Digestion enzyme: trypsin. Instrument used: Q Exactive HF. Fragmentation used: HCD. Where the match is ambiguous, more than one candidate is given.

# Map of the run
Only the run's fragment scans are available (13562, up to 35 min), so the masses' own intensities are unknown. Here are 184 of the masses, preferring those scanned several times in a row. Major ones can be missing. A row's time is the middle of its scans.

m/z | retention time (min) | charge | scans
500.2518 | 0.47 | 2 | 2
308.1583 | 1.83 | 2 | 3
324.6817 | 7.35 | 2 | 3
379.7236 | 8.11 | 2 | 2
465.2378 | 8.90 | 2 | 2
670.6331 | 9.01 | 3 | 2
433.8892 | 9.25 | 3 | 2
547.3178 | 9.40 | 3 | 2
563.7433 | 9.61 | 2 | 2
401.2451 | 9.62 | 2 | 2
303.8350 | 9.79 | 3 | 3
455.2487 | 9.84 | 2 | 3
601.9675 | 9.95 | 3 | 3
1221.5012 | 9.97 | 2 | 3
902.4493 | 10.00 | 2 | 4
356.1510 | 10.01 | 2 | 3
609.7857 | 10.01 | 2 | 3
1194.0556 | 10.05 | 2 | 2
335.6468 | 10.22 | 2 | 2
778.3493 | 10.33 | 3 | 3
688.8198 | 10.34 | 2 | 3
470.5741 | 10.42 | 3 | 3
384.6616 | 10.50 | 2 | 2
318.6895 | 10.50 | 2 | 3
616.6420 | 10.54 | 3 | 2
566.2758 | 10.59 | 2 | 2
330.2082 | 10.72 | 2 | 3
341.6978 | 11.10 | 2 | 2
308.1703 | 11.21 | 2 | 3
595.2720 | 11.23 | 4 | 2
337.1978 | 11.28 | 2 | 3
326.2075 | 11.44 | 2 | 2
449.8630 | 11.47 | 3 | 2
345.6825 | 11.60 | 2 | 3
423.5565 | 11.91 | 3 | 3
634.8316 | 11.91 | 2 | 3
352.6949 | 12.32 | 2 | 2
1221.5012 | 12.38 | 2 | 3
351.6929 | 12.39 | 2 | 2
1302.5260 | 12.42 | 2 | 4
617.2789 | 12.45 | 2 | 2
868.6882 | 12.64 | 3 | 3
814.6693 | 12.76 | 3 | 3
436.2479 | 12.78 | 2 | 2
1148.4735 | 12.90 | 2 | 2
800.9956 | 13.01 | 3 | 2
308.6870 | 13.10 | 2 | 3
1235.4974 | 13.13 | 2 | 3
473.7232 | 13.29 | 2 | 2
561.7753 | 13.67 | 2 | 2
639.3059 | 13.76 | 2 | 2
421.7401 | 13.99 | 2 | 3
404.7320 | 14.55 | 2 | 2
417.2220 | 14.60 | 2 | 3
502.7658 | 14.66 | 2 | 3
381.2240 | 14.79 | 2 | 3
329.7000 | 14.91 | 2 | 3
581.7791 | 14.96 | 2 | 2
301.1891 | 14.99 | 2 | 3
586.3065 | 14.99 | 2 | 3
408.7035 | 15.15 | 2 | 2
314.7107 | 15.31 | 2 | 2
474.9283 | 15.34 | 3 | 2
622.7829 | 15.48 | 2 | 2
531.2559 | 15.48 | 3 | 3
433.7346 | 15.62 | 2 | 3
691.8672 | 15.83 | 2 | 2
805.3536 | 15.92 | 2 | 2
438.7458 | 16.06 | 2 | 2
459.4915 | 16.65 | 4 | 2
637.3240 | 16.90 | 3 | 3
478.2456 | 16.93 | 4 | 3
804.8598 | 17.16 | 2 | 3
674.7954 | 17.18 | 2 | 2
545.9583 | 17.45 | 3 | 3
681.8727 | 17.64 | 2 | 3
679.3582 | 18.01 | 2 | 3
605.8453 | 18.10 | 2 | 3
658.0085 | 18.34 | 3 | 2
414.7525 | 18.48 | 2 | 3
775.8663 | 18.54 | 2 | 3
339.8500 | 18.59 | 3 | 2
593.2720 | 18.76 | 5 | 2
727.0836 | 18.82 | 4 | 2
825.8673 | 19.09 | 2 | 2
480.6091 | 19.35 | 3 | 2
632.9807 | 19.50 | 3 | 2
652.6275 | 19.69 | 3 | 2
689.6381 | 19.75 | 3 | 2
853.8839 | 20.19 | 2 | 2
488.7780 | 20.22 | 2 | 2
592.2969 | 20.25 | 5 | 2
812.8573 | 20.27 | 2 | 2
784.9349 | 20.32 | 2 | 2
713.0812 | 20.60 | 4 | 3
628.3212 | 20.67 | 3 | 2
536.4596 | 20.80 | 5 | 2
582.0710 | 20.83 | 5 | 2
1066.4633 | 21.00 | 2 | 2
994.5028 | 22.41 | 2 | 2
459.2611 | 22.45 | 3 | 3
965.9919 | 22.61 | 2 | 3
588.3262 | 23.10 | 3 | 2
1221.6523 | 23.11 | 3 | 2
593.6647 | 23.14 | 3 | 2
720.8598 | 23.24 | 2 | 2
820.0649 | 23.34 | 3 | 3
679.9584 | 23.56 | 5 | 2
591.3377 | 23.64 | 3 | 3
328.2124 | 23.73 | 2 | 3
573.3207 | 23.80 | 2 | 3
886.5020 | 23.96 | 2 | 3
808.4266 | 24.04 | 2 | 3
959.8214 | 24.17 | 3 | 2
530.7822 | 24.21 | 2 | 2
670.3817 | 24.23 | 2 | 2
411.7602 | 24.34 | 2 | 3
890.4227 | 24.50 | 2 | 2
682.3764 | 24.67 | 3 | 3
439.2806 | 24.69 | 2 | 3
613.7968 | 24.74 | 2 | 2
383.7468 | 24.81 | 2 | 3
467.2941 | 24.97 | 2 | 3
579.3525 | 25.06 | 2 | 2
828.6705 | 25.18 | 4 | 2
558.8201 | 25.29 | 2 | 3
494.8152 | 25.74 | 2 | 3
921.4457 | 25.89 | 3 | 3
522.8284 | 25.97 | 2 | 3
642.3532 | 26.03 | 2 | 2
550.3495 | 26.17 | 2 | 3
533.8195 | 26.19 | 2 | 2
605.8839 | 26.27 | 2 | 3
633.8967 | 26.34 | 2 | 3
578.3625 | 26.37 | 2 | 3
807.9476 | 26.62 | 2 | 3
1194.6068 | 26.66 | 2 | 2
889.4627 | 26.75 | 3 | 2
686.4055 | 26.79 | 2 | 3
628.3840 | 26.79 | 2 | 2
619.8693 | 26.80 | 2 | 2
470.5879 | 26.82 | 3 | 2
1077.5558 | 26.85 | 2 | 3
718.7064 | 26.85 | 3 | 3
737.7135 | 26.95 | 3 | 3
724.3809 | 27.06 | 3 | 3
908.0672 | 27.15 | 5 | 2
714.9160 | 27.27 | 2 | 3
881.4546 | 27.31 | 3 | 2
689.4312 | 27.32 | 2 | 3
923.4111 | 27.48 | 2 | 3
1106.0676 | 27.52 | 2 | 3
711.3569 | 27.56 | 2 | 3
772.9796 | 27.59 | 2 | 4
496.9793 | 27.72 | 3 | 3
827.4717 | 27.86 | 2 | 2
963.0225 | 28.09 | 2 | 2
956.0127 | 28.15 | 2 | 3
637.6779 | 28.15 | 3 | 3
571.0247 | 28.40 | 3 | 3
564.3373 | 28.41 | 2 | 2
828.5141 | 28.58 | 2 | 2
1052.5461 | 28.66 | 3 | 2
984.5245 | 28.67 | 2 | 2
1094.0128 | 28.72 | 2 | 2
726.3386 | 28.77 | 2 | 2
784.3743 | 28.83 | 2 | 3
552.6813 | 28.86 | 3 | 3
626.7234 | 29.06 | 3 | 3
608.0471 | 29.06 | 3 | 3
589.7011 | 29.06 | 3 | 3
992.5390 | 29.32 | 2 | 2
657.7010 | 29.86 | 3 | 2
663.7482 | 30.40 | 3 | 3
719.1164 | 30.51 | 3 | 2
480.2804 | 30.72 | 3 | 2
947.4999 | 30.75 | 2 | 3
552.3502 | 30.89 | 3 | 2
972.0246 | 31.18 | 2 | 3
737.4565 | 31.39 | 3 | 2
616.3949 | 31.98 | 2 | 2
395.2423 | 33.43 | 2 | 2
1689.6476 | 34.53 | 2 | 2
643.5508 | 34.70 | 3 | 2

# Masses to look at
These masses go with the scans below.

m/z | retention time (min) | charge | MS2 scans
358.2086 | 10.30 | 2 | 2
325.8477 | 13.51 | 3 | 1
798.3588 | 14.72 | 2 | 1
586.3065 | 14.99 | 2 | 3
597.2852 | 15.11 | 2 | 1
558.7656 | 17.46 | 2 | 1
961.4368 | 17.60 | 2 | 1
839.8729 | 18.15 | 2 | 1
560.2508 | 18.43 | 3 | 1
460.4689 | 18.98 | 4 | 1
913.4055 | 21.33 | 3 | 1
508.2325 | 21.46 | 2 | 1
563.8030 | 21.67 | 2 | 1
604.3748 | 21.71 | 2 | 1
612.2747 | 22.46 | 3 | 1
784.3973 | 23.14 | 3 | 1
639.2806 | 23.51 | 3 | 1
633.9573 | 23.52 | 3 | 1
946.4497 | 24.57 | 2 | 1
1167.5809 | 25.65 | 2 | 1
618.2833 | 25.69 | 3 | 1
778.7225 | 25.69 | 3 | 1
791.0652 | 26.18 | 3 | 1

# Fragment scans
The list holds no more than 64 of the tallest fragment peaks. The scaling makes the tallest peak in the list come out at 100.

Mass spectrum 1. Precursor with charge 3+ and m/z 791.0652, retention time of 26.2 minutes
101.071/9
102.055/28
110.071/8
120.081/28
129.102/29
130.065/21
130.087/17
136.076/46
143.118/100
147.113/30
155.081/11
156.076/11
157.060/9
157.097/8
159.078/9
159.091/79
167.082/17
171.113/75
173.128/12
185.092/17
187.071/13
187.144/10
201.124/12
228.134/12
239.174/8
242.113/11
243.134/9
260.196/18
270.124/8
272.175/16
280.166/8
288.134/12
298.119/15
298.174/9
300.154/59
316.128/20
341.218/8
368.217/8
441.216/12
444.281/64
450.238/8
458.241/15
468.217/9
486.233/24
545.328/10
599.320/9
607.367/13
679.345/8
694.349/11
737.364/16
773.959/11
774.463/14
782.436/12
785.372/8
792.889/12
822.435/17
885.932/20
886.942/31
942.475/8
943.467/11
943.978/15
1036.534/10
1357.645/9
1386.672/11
Sequences that fit: {"GLEWLVVIW(+31.99)SDGSTTYNSALK": 0.35}
Marked peaks: 102.055: imm. E; 129.102: y1-H2O; 130.087: y1-NH3; 136.076: imm. Y; 143.118: a2; 147.113: y1; 159.078: int. SA; 159.091: imm. W; 171.113: b2; 201.124: y4-NH3++; 243.134: int. LE; 260.196: y2; 288.134: int. EW-CO; 298.119: int. EW-H2O; 300.154: b3; 316.128: int. EW; 458.241: a4; 468.217: b4-H2O; 486.233: b4; 599.320: b5; 886.942: y16++; 943.467: y17++; 1036.534: y18++

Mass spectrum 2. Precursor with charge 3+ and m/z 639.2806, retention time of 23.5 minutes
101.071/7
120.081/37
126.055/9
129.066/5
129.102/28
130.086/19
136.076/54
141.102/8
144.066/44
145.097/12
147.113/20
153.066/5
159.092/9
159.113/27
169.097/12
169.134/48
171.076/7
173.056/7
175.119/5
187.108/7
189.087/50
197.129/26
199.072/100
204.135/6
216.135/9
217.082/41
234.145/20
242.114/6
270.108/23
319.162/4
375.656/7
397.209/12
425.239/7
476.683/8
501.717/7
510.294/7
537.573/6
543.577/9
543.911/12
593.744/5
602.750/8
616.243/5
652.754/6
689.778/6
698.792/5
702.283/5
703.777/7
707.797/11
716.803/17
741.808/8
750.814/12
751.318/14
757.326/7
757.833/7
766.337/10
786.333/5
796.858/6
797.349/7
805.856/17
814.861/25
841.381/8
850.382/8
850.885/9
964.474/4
Sequences that fit: {"DTAPVLDSDGSYFIYSK plus a calcium ion in place of two protons (+37.947 Da), site not determined": 0.90}
Marked peaks: 120.081: imm. F; 129.102: y1-H2O; 130.086: y1-NH3; 136.076: imm. Y; 141.102: int. AP-CO; 147.113: y1; 169.097: int. AP; 169.134: int. PV-CO; 189.087: a2; 197.129: int. PV; 199.072: b2-H2O; 216.135: y2-H2O; 217.082: b2; 234.145: y2; 270.108: b3-H2O; 397.209: y3; 425.239: int. PVLD; 510.294: y4; 543.577: y14+++; 543.911: y14+++ isotope; 593.744: y10-H2O++; 602.750: y10++; 707.797: y12-H2O++; 716.803: y12++; 757.326: y13-H2O++; 757.833: y13-H2O++ isotope; 766.337: y13++; 805.856: y14-H2O++; 814.861: y14++; 841.381: y15-H2O++; 850.382: y15++; 850.885: y15++ isotope; 964.474: y8

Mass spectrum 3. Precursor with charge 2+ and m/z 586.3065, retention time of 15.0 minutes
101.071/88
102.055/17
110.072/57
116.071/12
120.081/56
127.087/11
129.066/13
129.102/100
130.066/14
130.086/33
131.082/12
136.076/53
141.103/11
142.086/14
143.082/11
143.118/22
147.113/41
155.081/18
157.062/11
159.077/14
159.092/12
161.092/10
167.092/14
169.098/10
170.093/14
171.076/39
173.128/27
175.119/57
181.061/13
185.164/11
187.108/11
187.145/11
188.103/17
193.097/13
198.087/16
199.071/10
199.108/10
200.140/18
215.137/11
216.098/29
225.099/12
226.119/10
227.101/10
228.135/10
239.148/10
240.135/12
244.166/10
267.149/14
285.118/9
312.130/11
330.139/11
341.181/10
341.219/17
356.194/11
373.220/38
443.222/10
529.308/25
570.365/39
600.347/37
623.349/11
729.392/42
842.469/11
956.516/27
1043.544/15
Sequences that fit: {"(+57.02)-ASNLESGIPAR": 0.85}
Marked peaks: 101.071: a1; 102.055: imm. E; 129.066: b1; 175.119: y1; 188.103: a2; 198.087: b2-H2O; 216.098: b2; 312.130: b3-H2O; 330.139: b3; 356.194: y7-H2O++; 443.222: b4; 600.347: y6; 729.392: y7; 842.469: y8; 956.516: y9; 1043.544: y10

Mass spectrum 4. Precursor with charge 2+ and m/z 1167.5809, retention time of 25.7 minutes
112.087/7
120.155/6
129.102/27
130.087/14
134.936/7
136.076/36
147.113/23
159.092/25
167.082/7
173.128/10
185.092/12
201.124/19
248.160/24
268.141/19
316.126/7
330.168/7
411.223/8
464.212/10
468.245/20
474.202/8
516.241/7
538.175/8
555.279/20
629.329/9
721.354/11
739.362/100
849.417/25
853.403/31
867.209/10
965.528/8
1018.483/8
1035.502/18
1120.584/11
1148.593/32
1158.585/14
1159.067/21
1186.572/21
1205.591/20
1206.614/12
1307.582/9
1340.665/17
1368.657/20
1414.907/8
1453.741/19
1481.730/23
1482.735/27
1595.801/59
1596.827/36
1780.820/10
Sequences that fit: {"(-17.03)-QRPGQGLEWIGYINPSSGYTK": 0.99}
Marked peaks: 112.087: imm. R-NH3; 129.102: y1-H2O; 130.087: y1-NH3; 136.076: imm. Y; 147.113: y1; 159.092: imm. W; 167.082: int. PS-H2O; 185.092: int. PS; 248.160: y2; 268.141: b2; 411.223: y3; 468.245: y4; 555.279: y5; 721.354: y7-H2O; 739.362: y7; 849.417: b8; 853.403: y8; 1018.483: b9-NH3; 1035.502: b9; 1120.584: a10; 1148.593: b10; 1158.585: parent-H2O++; 1159.067: parent-NH3++; 1186.572: y11; 1205.591: b11; 1340.665: a12; 1368.657: b12; 1481.730: b13; 1482.735: b13 isotope; 1595.801: b14

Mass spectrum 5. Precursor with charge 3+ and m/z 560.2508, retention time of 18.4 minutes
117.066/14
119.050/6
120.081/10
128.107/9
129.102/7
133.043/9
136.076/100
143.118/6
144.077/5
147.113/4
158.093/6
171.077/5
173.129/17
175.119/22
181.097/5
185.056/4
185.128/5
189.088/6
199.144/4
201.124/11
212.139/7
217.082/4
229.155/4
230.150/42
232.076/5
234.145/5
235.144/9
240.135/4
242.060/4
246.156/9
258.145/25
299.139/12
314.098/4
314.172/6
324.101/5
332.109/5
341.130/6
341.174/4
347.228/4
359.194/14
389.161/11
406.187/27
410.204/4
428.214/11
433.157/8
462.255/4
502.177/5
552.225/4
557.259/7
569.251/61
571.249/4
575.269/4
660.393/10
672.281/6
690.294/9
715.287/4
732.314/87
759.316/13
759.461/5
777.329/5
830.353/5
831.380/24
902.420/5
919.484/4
Sequences that fit: {"(+57.02)-SLTSEDSAVYYC(+57.02)AR": 0.70}
Marked peaks: 117.066: a1; 133.043: imm. C(cam); 136.076: imm. Y; 158.093: y1-NH3; 171.077: int. TS-H2O; 175.119: y1; 189.088: int. TS; 217.082: int. SE; 230.150: a2; 232.076: int. C(+57.02)A; 240.135: b2-H2O; 246.156: y2; 258.145: b2; 314.098: int. SED-H2O; 324.101: int. YC(+57.02); 332.109: int. SED; 359.194: b3; 389.161: y3-NH3; 406.187: y3; 428.214: b4-H2O; 433.157: int. TSED; 552.225: y4-NH3; 557.259: b5-H2O; 569.251: y4; 575.269: b5; 672.281: b6-H2O; 690.294: b6; 715.287: y5-NH3; 732.314: y5; 759.316: b7-H2O; 777.329: b7; 830.353: b8-H2O; 831.380: y6; 902.420: y7

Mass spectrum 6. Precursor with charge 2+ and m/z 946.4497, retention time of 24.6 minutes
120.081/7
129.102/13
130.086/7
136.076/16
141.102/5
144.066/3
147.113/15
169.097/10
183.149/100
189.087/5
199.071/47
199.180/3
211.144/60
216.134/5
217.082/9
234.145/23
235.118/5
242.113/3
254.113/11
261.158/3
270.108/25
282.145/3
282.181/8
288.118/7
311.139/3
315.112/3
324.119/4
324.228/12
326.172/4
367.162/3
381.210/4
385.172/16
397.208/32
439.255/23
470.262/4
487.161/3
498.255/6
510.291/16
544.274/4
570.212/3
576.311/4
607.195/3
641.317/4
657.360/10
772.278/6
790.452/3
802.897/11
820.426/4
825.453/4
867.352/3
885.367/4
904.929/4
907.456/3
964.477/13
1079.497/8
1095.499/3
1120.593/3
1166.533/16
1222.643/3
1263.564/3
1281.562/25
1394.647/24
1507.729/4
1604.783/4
Sequences that fit: none found

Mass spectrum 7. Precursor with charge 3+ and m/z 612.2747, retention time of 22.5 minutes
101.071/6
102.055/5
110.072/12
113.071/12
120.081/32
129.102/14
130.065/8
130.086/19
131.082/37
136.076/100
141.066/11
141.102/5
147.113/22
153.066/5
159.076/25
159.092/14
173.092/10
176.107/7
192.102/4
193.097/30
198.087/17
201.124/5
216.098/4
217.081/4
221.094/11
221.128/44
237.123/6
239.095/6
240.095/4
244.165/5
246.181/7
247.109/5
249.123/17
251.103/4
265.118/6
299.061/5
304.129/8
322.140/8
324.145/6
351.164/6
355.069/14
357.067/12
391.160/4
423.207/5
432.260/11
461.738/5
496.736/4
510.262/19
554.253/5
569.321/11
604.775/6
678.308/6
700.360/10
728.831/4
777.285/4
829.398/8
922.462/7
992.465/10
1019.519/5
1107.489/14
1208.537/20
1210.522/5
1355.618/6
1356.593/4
Sequences that fit: {"ASGYTFTDYEMHWVK": 0.99}
Marked peaks: 102.055: imm. E; 110.072: imm. H; 120.081: imm. F; 129.102: y1-H2O; 130.086: y1-NH3; 131.082: a2; 136.076: imm. Y; 141.066: b2-H2O; 147.113: y1; 159.076: b2; 159.092: imm. W; 193.097: int. GY-CO; 198.087: b3-H2O; 216.098: b3; 217.081: int. TD; 221.094: int. GY; 221.128: int. TF-CO; 237.123: int. YT-CO; 246.181: y2; 247.109: int. YT-H2O; 249.123: int. TF; 265.118: int. YT; 304.129: int. GYT-H2O; 322.140: int. GYT; 324.145: int. HW; 432.260: y3; 496.736: y7++; 554.253: y8++; 569.321: y4; 604.775: y9++; 678.308: y10++; 700.360: y5; 728.831: y11++; 829.398: y6; 992.465: y7; 1107.489: y8; 1208.537: y9; 1355.618: y10

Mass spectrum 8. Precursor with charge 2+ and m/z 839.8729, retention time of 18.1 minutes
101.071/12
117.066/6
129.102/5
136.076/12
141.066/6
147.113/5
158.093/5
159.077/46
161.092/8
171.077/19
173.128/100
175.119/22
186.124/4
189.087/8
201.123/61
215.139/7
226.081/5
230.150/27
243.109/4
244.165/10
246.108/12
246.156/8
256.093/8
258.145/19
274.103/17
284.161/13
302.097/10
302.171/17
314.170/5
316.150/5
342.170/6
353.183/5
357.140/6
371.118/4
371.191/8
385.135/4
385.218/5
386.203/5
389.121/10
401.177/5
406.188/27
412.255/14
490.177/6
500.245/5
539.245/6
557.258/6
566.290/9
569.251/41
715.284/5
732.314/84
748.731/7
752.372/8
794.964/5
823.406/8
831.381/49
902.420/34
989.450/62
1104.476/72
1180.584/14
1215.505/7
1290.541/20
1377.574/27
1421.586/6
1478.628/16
Sequences that fit: {"SLTSE(+57.02)DSAVYYC(+57.02)AR": 0.90}
Marked peaks: 136.076: imm. Y; 141.066: int. SA-H2O; 158.093: y1-NH3; 159.077: int. SA; 161.092: int. TS-CO; 171.077: int. TS-H2O; 173.128: a2; 175.119: y1; 189.087: int. TS; 201.123: b2; 215.139: int. LT; 246.108: int. SE(+57.02)-CO; 246.156: y2; 256.093: int. SE(+57.02)-H2O; 258.145: int. SAV; 274.103: int. SE(+57.02); 284.161: b3-H2O; 302.097: int. E(+57.02)D; 302.171: b3; 371.191: b4-H2O; 406.188: y3; 490.177: int. TSE(+57.02)D; 557.258: b5-H2O; 569.251: y4; 715.284: y5-NH3; 732.314: y5; 831.381: y6; 902.420: y7; 989.450: y8; 1104.476: y9; 1290.541: y10; 1377.574: y11; 1478.628: y12

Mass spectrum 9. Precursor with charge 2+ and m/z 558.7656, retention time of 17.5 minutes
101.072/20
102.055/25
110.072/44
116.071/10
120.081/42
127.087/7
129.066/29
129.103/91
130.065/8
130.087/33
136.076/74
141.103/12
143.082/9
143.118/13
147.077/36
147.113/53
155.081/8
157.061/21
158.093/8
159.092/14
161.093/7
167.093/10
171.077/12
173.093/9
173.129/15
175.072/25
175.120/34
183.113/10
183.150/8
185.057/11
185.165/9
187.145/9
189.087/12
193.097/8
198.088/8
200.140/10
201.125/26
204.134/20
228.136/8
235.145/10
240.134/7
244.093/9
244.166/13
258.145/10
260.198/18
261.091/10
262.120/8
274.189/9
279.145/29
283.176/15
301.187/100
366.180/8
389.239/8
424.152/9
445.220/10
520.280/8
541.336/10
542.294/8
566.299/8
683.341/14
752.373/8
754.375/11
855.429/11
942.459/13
Sequences that fit: {"SSSTAYMQ(+0.98)LK": 0.99}
Marked peaks: 129.103: y1-H2O; 130.087: y1-NH3; 136.076: imm. Y; 147.077: a2; 147.113: y1; 157.061: b2-H2O; 175.072: b2; 244.093: b3-H2O; 260.198: y2; 389.239: y3; 424.152: int. YMQ(+0.98); 520.280: y4; 683.341: y5; 754.375: y6; 855.429: y7; 942.459: y8

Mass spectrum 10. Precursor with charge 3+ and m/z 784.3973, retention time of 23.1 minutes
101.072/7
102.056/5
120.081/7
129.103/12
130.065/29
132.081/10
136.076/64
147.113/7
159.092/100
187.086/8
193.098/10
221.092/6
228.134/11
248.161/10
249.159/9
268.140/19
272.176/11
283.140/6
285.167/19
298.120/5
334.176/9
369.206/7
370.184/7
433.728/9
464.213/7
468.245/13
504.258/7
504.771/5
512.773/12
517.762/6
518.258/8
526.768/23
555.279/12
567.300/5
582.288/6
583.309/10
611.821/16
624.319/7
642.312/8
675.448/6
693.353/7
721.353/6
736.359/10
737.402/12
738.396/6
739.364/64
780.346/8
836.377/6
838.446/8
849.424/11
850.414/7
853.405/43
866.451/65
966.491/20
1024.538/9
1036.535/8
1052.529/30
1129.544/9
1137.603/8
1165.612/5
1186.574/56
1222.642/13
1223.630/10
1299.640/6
Against scan 4, the neutral mass is about 17.02 Da heavier. Recurring here: that scan's y1, y2, y4, y5, y7, y8 and y11. Shifted by that mass: that scan's b2 to 285.167, b8 to 866.451, b9 to 1052.529, b10 to 1165.612.
Sequences that fit: {"QRPGQGLEWIGYINPSSGYTK": 0.99}
Marked peaks: 101.072: a1; 102.056: imm. E; 129.103: y1-H2O; 136.076: imm. Y; 147.113: y1; 159.092: imm. W; 193.098: int. GY-CO; 221.092: int. GY; 228.134: int. IN; 248.161: y2; 268.140: b2-NH3; 283.140: int. PGQ; 285.167: b2; 334.176: int. IGY; 369.206: b7++; 370.184: y7++; 433.728: b8++; 468.245: y4; 517.762: b9-H2O++; 518.258: b9-NH3++; 526.768: b9++; 555.279: y5; 567.300: b5; 582.288: int. PGQGLE; 583.309: b10++; 611.821: b11++; 624.319: b6; 642.312: y6; 693.353: b12++; 721.353: y7-H2O; 737.402: b7; 739.364: y7; 836.377: y8-NH3; 849.424: b8-NH3; 853.405: y8; 866.451: b8; 966.491: y9; 1024.538: a9; 1052.529: b9; 1129.544: y10; 1165.612: b10; 1186.574: y11; 1222.642: b11

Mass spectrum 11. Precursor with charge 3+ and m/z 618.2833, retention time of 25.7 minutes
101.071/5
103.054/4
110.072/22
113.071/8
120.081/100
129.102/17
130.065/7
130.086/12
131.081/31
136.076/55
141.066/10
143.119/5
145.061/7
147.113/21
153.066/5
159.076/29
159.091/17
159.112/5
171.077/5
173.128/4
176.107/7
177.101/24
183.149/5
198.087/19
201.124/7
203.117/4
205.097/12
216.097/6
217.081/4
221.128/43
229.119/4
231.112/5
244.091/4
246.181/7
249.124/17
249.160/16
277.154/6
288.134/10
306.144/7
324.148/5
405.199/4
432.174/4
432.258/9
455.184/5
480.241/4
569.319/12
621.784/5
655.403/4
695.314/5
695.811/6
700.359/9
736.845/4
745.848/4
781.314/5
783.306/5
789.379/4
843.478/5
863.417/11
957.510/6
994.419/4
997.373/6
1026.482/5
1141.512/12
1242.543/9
Sequences that fit: {"ASGFTFTDYYMHWVK": 0.99}
Marked peaks: 110.072: imm. H; 120.081: imm. F; 129.102: y1-H2O; 130.086: y1-NH3; 131.081: a2; 136.076: imm. Y; 141.066: b2-H2O; 145.061: int. SG; 147.113: y1; 159.076: b2; 159.091: imm. W; 177.101: int. GF-CO; 198.087: b3-H2O; 205.097: int. GF; 216.097: b3; 217.081: int. TD; 221.128: int. FT-CO; 231.112: int. FT-H2O; 246.181: y2; 249.124: int. FT; 288.134: int. GFT-H2O; 306.144: int. GFT; 324.148: int. HW; 432.258: y3; 455.184: int. MHW; 569.319: y4; 621.784: y9++; 695.314: y10++; 695.811: y10++ isotope; 700.359: y5; 745.848: y11++; 863.417: y6; 1026.482: y7; 1141.512: y8

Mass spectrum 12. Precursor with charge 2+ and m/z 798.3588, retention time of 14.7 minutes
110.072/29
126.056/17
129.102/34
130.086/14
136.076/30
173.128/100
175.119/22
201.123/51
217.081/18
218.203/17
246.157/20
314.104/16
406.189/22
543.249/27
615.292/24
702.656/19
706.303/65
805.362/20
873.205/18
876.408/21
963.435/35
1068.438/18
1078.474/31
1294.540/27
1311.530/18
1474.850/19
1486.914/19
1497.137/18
Sequences that fit: {"SLTSEDSAVYHC(+57.02)AR": 0.75}
Marked peaks: 110.072: imm. H; 136.076: imm. Y; 173.128: a2; 175.119: y1; 201.123: b2; 217.081: int. SE; 246.157: y2; 406.189: y3; 543.249: y4; 706.303: y5; 805.362: y6; 876.408: y7; 963.435: y8; 1078.474: y9; 1294.540: y11

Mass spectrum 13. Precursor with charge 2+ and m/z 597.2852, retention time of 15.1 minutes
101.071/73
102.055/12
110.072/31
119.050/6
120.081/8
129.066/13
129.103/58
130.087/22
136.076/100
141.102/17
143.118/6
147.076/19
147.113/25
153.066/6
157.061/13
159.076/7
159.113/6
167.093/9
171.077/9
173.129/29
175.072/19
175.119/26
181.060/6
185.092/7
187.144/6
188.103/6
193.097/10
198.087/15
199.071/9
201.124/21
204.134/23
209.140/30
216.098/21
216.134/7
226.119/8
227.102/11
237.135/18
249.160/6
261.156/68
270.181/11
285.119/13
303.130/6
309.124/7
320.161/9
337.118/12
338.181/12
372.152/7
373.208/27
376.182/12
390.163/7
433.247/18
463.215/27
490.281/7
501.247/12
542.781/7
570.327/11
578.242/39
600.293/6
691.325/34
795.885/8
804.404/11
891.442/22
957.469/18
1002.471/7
Sequences that fit: {"SSQSLLDSD(+57.02)GK": 0.70}
Marked peaks: 101.071: imm. Q; 129.103: y1-H2O; 130.087: y1-NH3; 147.076: a2; 147.113: y1; 157.061: b2-H2O; 175.072: b2; 204.134: y2; 285.119: b3-H2O; 303.130: b3; 372.152: b4-H2O; 376.182: y3; 390.163: b4; 463.215: y4; 501.247: y9-H2O++; 578.242: y5; 691.325: y6; 804.404: y7; 891.442: y8; 1002.471: y9-NH3

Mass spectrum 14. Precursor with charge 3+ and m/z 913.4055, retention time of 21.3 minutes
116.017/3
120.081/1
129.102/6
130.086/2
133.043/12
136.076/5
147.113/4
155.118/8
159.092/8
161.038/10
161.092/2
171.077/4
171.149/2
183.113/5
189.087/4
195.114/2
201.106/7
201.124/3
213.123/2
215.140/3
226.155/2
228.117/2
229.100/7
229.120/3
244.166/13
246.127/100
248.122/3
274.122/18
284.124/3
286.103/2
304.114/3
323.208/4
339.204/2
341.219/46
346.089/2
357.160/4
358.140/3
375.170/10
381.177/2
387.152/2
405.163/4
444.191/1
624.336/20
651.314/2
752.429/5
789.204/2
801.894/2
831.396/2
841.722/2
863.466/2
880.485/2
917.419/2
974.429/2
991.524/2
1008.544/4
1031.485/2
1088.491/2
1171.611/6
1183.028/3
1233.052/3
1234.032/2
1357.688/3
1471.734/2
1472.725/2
Sequences that fit: {"C(+57.02)ITSTDIDDDMNWYQQKPGEPPK": 0.99}
Marked peaks: 129.102: y1-H2O; 130.086: y1-NH3; 133.043: a1; 136.076: imm. Y; 147.113: y1; 159.092: imm. W; 161.092: int. TS-CO; 171.077: int. TS-H2O; 189.087: int. TS; 195.114: int. PP; 201.124: int. DI-CO; 215.140: int. IT; 226.155: y2-H2O; 229.120: int. DI; 244.166: y2; 246.127: a2; 274.122: b2; 284.124: int. PGE; 286.103: int. STD-H2O; 304.114: int. STD; 323.208: y3-H2O; 341.219: y3; 346.089: int. DDD; 357.160: b3-H2O; 375.170: b3; 381.177: int. PGEP; 405.163: int. TSTD; 444.191: b4-H2O; 624.336: y6; 752.429: y7; 801.894: y13++; 863.466: y8-NH3; 880.485: y8; 974.429: y16++; 991.524: y9-NH3; 1008.544: y9; 1088.491: y18++; 1171.611: y10; 1233.052: y21++; 1357.688: y11; 1471.734: y12; 1472.725: y12 isotope

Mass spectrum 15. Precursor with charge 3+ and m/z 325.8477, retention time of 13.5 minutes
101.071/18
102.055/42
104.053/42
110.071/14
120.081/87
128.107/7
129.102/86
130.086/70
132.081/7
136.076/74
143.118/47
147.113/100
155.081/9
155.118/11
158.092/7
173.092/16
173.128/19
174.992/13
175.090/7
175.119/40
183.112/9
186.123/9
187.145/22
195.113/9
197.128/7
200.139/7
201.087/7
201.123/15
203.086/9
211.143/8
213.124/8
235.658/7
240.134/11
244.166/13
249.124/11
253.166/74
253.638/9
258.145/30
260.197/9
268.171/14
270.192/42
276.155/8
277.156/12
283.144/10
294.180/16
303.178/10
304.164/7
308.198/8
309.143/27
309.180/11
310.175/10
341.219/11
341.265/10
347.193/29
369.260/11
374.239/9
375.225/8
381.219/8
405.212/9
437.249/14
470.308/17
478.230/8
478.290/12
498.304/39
Sequences that fit: {"LRVEMAEK": 0.99}
Marked peaks: 102.055: imm. E; 104.053: imm. M; 129.102: y1-H2O; 130.086: y1-NH3; 147.113: y1; 253.166: b2-NH3; 258.145: y2-H2O; 270.192: b2; 276.155: y2; 341.265: a3; 347.193: y3; 369.260: b3; 470.308: a4; 478.230: y4; 498.304: b4

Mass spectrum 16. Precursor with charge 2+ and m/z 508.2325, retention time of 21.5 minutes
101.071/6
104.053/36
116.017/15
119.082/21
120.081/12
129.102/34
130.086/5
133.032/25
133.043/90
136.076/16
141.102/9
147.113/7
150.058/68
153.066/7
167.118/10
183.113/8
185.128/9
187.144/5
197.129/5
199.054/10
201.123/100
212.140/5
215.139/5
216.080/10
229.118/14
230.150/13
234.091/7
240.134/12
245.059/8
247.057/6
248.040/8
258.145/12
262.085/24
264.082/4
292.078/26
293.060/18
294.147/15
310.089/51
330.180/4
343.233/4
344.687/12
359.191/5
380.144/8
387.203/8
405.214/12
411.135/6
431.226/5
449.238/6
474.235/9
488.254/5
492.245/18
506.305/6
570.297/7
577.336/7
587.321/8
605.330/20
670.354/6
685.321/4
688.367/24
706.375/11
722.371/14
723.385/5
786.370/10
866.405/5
Sequences that fit: {"KEFSLTC(+57.02)M": 0.99}
Marked peaks: 104.053: imm. M; 120.081: imm. F; 133.043: imm. C(cam); 150.058: y1; 230.150: a2; 240.134: b2-H2O; 258.145: b2; 292.078: y2-H2O; 310.089: y2; 344.687: b6-H2O++; 387.203: b3-H2O; 405.214: b3; 411.135: y3; 449.238: int. FSLT; 474.235: b4-H2O; 492.245: b4; 577.336: a5; 587.321: b5-H2O; 605.330: b5; 688.367: b6-H2O; 706.375: b6; 866.405: b7

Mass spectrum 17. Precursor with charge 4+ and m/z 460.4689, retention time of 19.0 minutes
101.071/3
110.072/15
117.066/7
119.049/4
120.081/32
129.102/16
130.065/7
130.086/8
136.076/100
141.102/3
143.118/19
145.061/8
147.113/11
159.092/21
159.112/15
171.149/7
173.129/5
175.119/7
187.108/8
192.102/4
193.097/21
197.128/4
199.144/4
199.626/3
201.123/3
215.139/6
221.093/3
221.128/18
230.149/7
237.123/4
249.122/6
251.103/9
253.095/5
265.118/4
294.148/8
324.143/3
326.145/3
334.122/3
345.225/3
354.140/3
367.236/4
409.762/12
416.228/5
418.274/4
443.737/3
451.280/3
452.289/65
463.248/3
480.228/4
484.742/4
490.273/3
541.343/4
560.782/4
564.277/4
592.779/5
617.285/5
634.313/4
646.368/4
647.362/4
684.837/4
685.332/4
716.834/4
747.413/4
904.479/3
Sequences that fit: {"VSGYTFTDHTIHWM(+15.99)K": 0.99}
Marked peaks: 110.072: imm. H; 117.066: int. SG-CO; 120.081: imm. F; 129.102: y1-H2O; 130.086: y1-NH3; 136.076: imm. Y; 145.061: int. SG; 147.113: y1; 159.092: imm. W; 159.112: a2; 187.108: b2; 193.097: int. GY-CO; 197.128: int. TI-H2O; 215.139: int. TI; 221.093: int. GY; 221.128: int. TF-CO; 230.149: y2-CH4SO; 237.123: int. YT-CO; 249.122: int. TF; 265.118: int. YT; 294.148: y2; 324.143: int. HW; 334.122: int. WM(+15.99); 354.140: int. TDH; 416.228: y3-CH4SO; 480.228: y3; 484.742: y7++; 560.782: y9-CH4SO++; 592.779: y9++; 617.285: y4; 684.837: y11-CH4SO++; 716.834: y11++; 904.479: y7-CH4SO

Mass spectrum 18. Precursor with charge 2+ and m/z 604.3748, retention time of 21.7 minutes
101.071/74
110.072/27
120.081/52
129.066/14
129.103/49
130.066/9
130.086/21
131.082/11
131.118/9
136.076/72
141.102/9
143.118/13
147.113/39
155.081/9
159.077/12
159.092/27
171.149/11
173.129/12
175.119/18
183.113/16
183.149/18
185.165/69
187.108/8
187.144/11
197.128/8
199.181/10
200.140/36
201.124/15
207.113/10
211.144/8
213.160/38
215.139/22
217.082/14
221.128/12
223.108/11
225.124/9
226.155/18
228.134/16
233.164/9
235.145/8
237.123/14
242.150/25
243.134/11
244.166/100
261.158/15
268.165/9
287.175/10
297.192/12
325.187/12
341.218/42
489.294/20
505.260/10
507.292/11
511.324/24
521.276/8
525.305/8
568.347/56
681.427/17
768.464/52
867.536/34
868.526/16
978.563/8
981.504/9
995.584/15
Sequences that fit: {"VLQVSIGPGLPK": 0.99}
Marked peaks: 101.071: imm. Q; 129.103: y1-H2O; 130.086: y1-NH3; 147.113: y1; 185.165: a2; 213.160: b2; 226.155: y2-H2O; 244.166: y2; 268.165: int. IGP; 325.187: int. IGPG; 341.218: b3; 489.294: y10-H2O++; 511.324: y5; 568.347: y6; 681.427: y7; 768.464: y8; 867.536: y9; 978.563: y10-NH3; 995.584: y10

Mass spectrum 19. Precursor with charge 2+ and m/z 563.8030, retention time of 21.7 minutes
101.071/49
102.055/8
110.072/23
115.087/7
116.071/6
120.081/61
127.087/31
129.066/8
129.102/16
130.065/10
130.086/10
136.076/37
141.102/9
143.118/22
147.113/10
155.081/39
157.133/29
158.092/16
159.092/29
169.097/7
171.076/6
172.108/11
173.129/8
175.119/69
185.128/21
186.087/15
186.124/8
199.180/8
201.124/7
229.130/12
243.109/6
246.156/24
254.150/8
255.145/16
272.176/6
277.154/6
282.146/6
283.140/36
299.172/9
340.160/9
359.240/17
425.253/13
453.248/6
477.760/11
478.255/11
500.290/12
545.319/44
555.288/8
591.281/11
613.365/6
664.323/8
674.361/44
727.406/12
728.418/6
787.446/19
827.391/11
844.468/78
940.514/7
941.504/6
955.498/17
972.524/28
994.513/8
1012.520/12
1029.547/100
Sequences that fit: {"PGQGLEWIAR": 0.99}
Marked peaks: 101.071: imm. Q; 102.055: imm. E; 127.087: a2; 155.081: b2; 157.133: int. IA-CO; 158.092: y1-NH3; 159.092: imm. W; 175.119: y1; 185.128: int. IA; 186.087: int. GQ; 229.130: y2-NH3; 243.109: int. GQG; 246.156: y2; 255.145: a3; 283.140: b3; 299.172: int. QGL; 340.160: b4; 359.240: y3; 425.253: a5; 453.248: b5; 477.760: y8-H2O++; 478.255: y8-NH3++; 545.319: y4; 555.288: parent-NH3++; 674.361: y5; 787.446: y6; 844.468: y7; 955.498: y8-NH3; 972.524: y8; 1012.520: y9-NH3; 1029.547: y9

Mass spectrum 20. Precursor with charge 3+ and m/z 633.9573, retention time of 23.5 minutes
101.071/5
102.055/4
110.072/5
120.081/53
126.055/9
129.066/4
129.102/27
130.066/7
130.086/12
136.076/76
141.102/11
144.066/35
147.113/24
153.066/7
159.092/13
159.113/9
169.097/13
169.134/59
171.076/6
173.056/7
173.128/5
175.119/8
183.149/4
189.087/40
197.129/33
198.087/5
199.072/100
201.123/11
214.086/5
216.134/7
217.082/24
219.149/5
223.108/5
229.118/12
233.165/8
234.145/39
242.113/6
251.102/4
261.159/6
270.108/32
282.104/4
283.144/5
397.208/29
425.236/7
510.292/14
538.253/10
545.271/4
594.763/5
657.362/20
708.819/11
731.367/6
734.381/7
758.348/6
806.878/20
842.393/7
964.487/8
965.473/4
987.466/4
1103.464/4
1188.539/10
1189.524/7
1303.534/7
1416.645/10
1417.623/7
Relative to scan 2, this peptide measures about 15.97 Da lighter. Shared peaks include that scan's b2, y1, y2, y3 and y4. Shifted by that mass, divided by the ion's charge: scan 2's y10++ to 594.763, y12++ to 708.819, y13++ to 758.348, y14++ to 806.878, y14+++ to 538.253.
Sequences that fit: {"DTAPVLDSDGSYFIYSK with a sodium ion in place of a proton (+21.982 Da); the site is not settled": 0.90}
Marked peaks: 120.081: imm. F; 129.102: y1-H2O; 130.086: y1-NH3; 136.076: imm. Y; 141.102: int. AP-CO; 147.113: y1; 169.097: int. AP; 169.134: int. PV-CO; 189.087: a2; 197.129: int. PV; 199.072: b2-H2O; 201.123: int. LD-CO; 216.134: y2-H2O; 217.082: b2; 223.108: int. SY-CO; 229.118: int. LD; 233.165: int. FI-CO; 234.145: y2; 251.102: int. SY; 261.159: int. FI; 270.108: b3-H2O; 397.208: y3; 510.292: y4; 538.253: y14+++; 594.763: y10++; 657.362: y5; 708.819: y12++; 758.348: y13++; 806.878: y14++; 842.393: y15++; 1303.534: y11

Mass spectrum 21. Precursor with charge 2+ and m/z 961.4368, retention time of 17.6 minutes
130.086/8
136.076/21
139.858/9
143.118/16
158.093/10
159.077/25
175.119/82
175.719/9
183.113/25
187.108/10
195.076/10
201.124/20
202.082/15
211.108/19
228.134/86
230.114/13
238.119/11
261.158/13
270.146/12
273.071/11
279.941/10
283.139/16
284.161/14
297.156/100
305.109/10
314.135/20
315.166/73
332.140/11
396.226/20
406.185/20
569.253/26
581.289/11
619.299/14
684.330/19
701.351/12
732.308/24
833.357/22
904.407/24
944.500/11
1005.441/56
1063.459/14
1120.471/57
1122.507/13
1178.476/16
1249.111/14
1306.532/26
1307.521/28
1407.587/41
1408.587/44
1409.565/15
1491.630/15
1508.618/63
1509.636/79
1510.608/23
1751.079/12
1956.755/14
Sequences that fit: {"LNSVTTE(+57.02)DTATYYC(+57.02)AR": 0.90}
Marked peaks: 136.076: imm. Y; 158.093: y1-NH3; 175.119: y1; 183.113: int. VT-H2O; 187.108: int. SV; 201.124: int. VT; 202.082: int. NS; 211.108: b2-NH3; 228.134: b2; 297.156: b3-H2O; 315.166: b3; 396.226: b4-H2O; 406.185: y3; 569.253: y4; 732.308: y5; 833.357: y6; 904.407: y7; 1005.441: y8; 1120.471: y9; 1306.532: y10; 1407.587: y11; 1408.587: y11 isotope; 1491.630: y12-NH3; 1508.618: y12

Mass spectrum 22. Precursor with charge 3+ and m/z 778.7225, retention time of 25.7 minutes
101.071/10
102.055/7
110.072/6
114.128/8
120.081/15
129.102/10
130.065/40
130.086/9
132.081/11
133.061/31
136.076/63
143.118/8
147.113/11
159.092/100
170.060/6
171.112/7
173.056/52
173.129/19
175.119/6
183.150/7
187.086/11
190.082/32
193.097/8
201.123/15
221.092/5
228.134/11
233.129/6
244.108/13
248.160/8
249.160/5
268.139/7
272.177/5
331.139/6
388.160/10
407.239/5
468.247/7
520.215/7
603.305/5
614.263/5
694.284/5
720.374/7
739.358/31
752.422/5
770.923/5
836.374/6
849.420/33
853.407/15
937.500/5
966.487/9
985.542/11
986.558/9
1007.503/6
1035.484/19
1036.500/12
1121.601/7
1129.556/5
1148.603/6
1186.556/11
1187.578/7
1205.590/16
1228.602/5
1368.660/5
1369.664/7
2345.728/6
Same neutral mass as scan 4, in a different charge state and at about the same time. The peaks in common include that scan's b11, b12, y1, y2, y4, y7, y8 and y11.
Sequences that fit: {"(-17.03)-QRPGQGLEWIGYINPSSGYTK": 0.99}
Marked peaks: 101.071: imm. Q; 102.055: imm. E; 129.102: y1-H2O; 130.086: y1-NH3; 136.076: imm. Y; 143.118: int. GL-CO; 147.113: y1; 159.092: imm. W; 171.112: int. GL; 193.097: int. GY-CO; 221.092: int. GY; 228.134: int. IN; 248.160: y2; 268.139: b2; 468.247: y4; 603.305: b11++; 720.374: b7; 739.358: y7; 836.374: y8-NH3; 849.420: b8; 853.407: y8; 966.487: y9; 1007.503: a9; 1035.484: b9; 1129.556: y10; 1148.603: b10; 1186.556: y11; 1187.578: b11-H2O; 1205.590: b11; 1368.660: b12; 1369.664: b12 isotope

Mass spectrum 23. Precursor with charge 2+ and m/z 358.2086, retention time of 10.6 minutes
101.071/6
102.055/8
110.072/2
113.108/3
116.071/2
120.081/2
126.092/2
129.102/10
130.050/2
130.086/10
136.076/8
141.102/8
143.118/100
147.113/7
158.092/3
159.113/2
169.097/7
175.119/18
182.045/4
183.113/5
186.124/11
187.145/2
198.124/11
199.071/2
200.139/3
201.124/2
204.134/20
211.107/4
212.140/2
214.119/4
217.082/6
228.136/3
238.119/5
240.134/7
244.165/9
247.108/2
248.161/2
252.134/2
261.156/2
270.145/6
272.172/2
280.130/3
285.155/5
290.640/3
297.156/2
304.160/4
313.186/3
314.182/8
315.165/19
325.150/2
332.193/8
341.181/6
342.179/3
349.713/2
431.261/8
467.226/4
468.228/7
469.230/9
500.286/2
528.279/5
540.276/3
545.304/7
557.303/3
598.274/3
Sequences that fit: {"(+57.02)-LGGGLGGK": 0.90}
Marked peaks: 129.102: y1-H2O; 130.086: y1-NH3; 143.118: a1; 147.113: y1; 186.124: y2-H2O; 200.139: a2; 204.134: y2; 228.136: b2; 261.156: y3; 285.155: b3; 314.182: a4; 342.179: b4; 431.261: y5; 528.279: y7-NH3; 545.304: y7

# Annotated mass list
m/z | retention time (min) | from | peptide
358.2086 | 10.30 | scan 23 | (+57.02)-LGGGLGGK
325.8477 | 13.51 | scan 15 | LRVEMAEK
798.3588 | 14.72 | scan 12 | SLTSEDSAVYHC(+57.02)AR (uncertain)
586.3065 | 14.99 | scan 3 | (+57.02)-ASNLESGIPAR
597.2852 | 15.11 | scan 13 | SSQSLLDSD(+57.02)GK (uncertain)
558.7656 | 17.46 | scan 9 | SSSTAYMQ(+0.98)LK
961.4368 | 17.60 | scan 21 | LNSVTTE(+57.02)DTATYYC(+57.02)AR
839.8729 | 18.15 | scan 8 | SLTSE(+57.02)DSAVYYC(+57.02)AR
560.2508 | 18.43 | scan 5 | (+57.02)-SLTSEDSAVYYC(+57.02)AR (uncertain)
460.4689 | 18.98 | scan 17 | VSGYTFTDHTIHWM(+15.99)K
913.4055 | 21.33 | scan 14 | C(+57.02)ITSTDIDDDMNWYQQKPGEPPK
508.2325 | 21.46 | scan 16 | KEFSLTC(+57.02)M
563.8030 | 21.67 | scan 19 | PGQGLEWIAR
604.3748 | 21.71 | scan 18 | VLQVSIGPGLPK
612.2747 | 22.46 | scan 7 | ASGYTFTDYEMHWVK
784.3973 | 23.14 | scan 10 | QRPGQGLEWIGYINPSSGYTK
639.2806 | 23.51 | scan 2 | DTAPVLDSDGSYFIYSK with a calcium ion in place of two protons (+37.947 Da) (unlocalised)
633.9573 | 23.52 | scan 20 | DTAPVLDSDGSYFIYSK with a sodium ion in place of a proton (+21.982 Da) (unlocalised)
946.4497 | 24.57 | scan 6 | unknown
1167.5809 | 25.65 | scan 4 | (-17.03)-QRPGQGLEWIGYINPSSGYTK
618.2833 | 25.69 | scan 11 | ASGFTFTDYYMHWVK
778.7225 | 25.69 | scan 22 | (-17.03)-QRPGQGLEWIGYINPSSGYTK
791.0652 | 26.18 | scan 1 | GLEWLVVIW(+31.99)SDGSTTYNSALK (only a guess)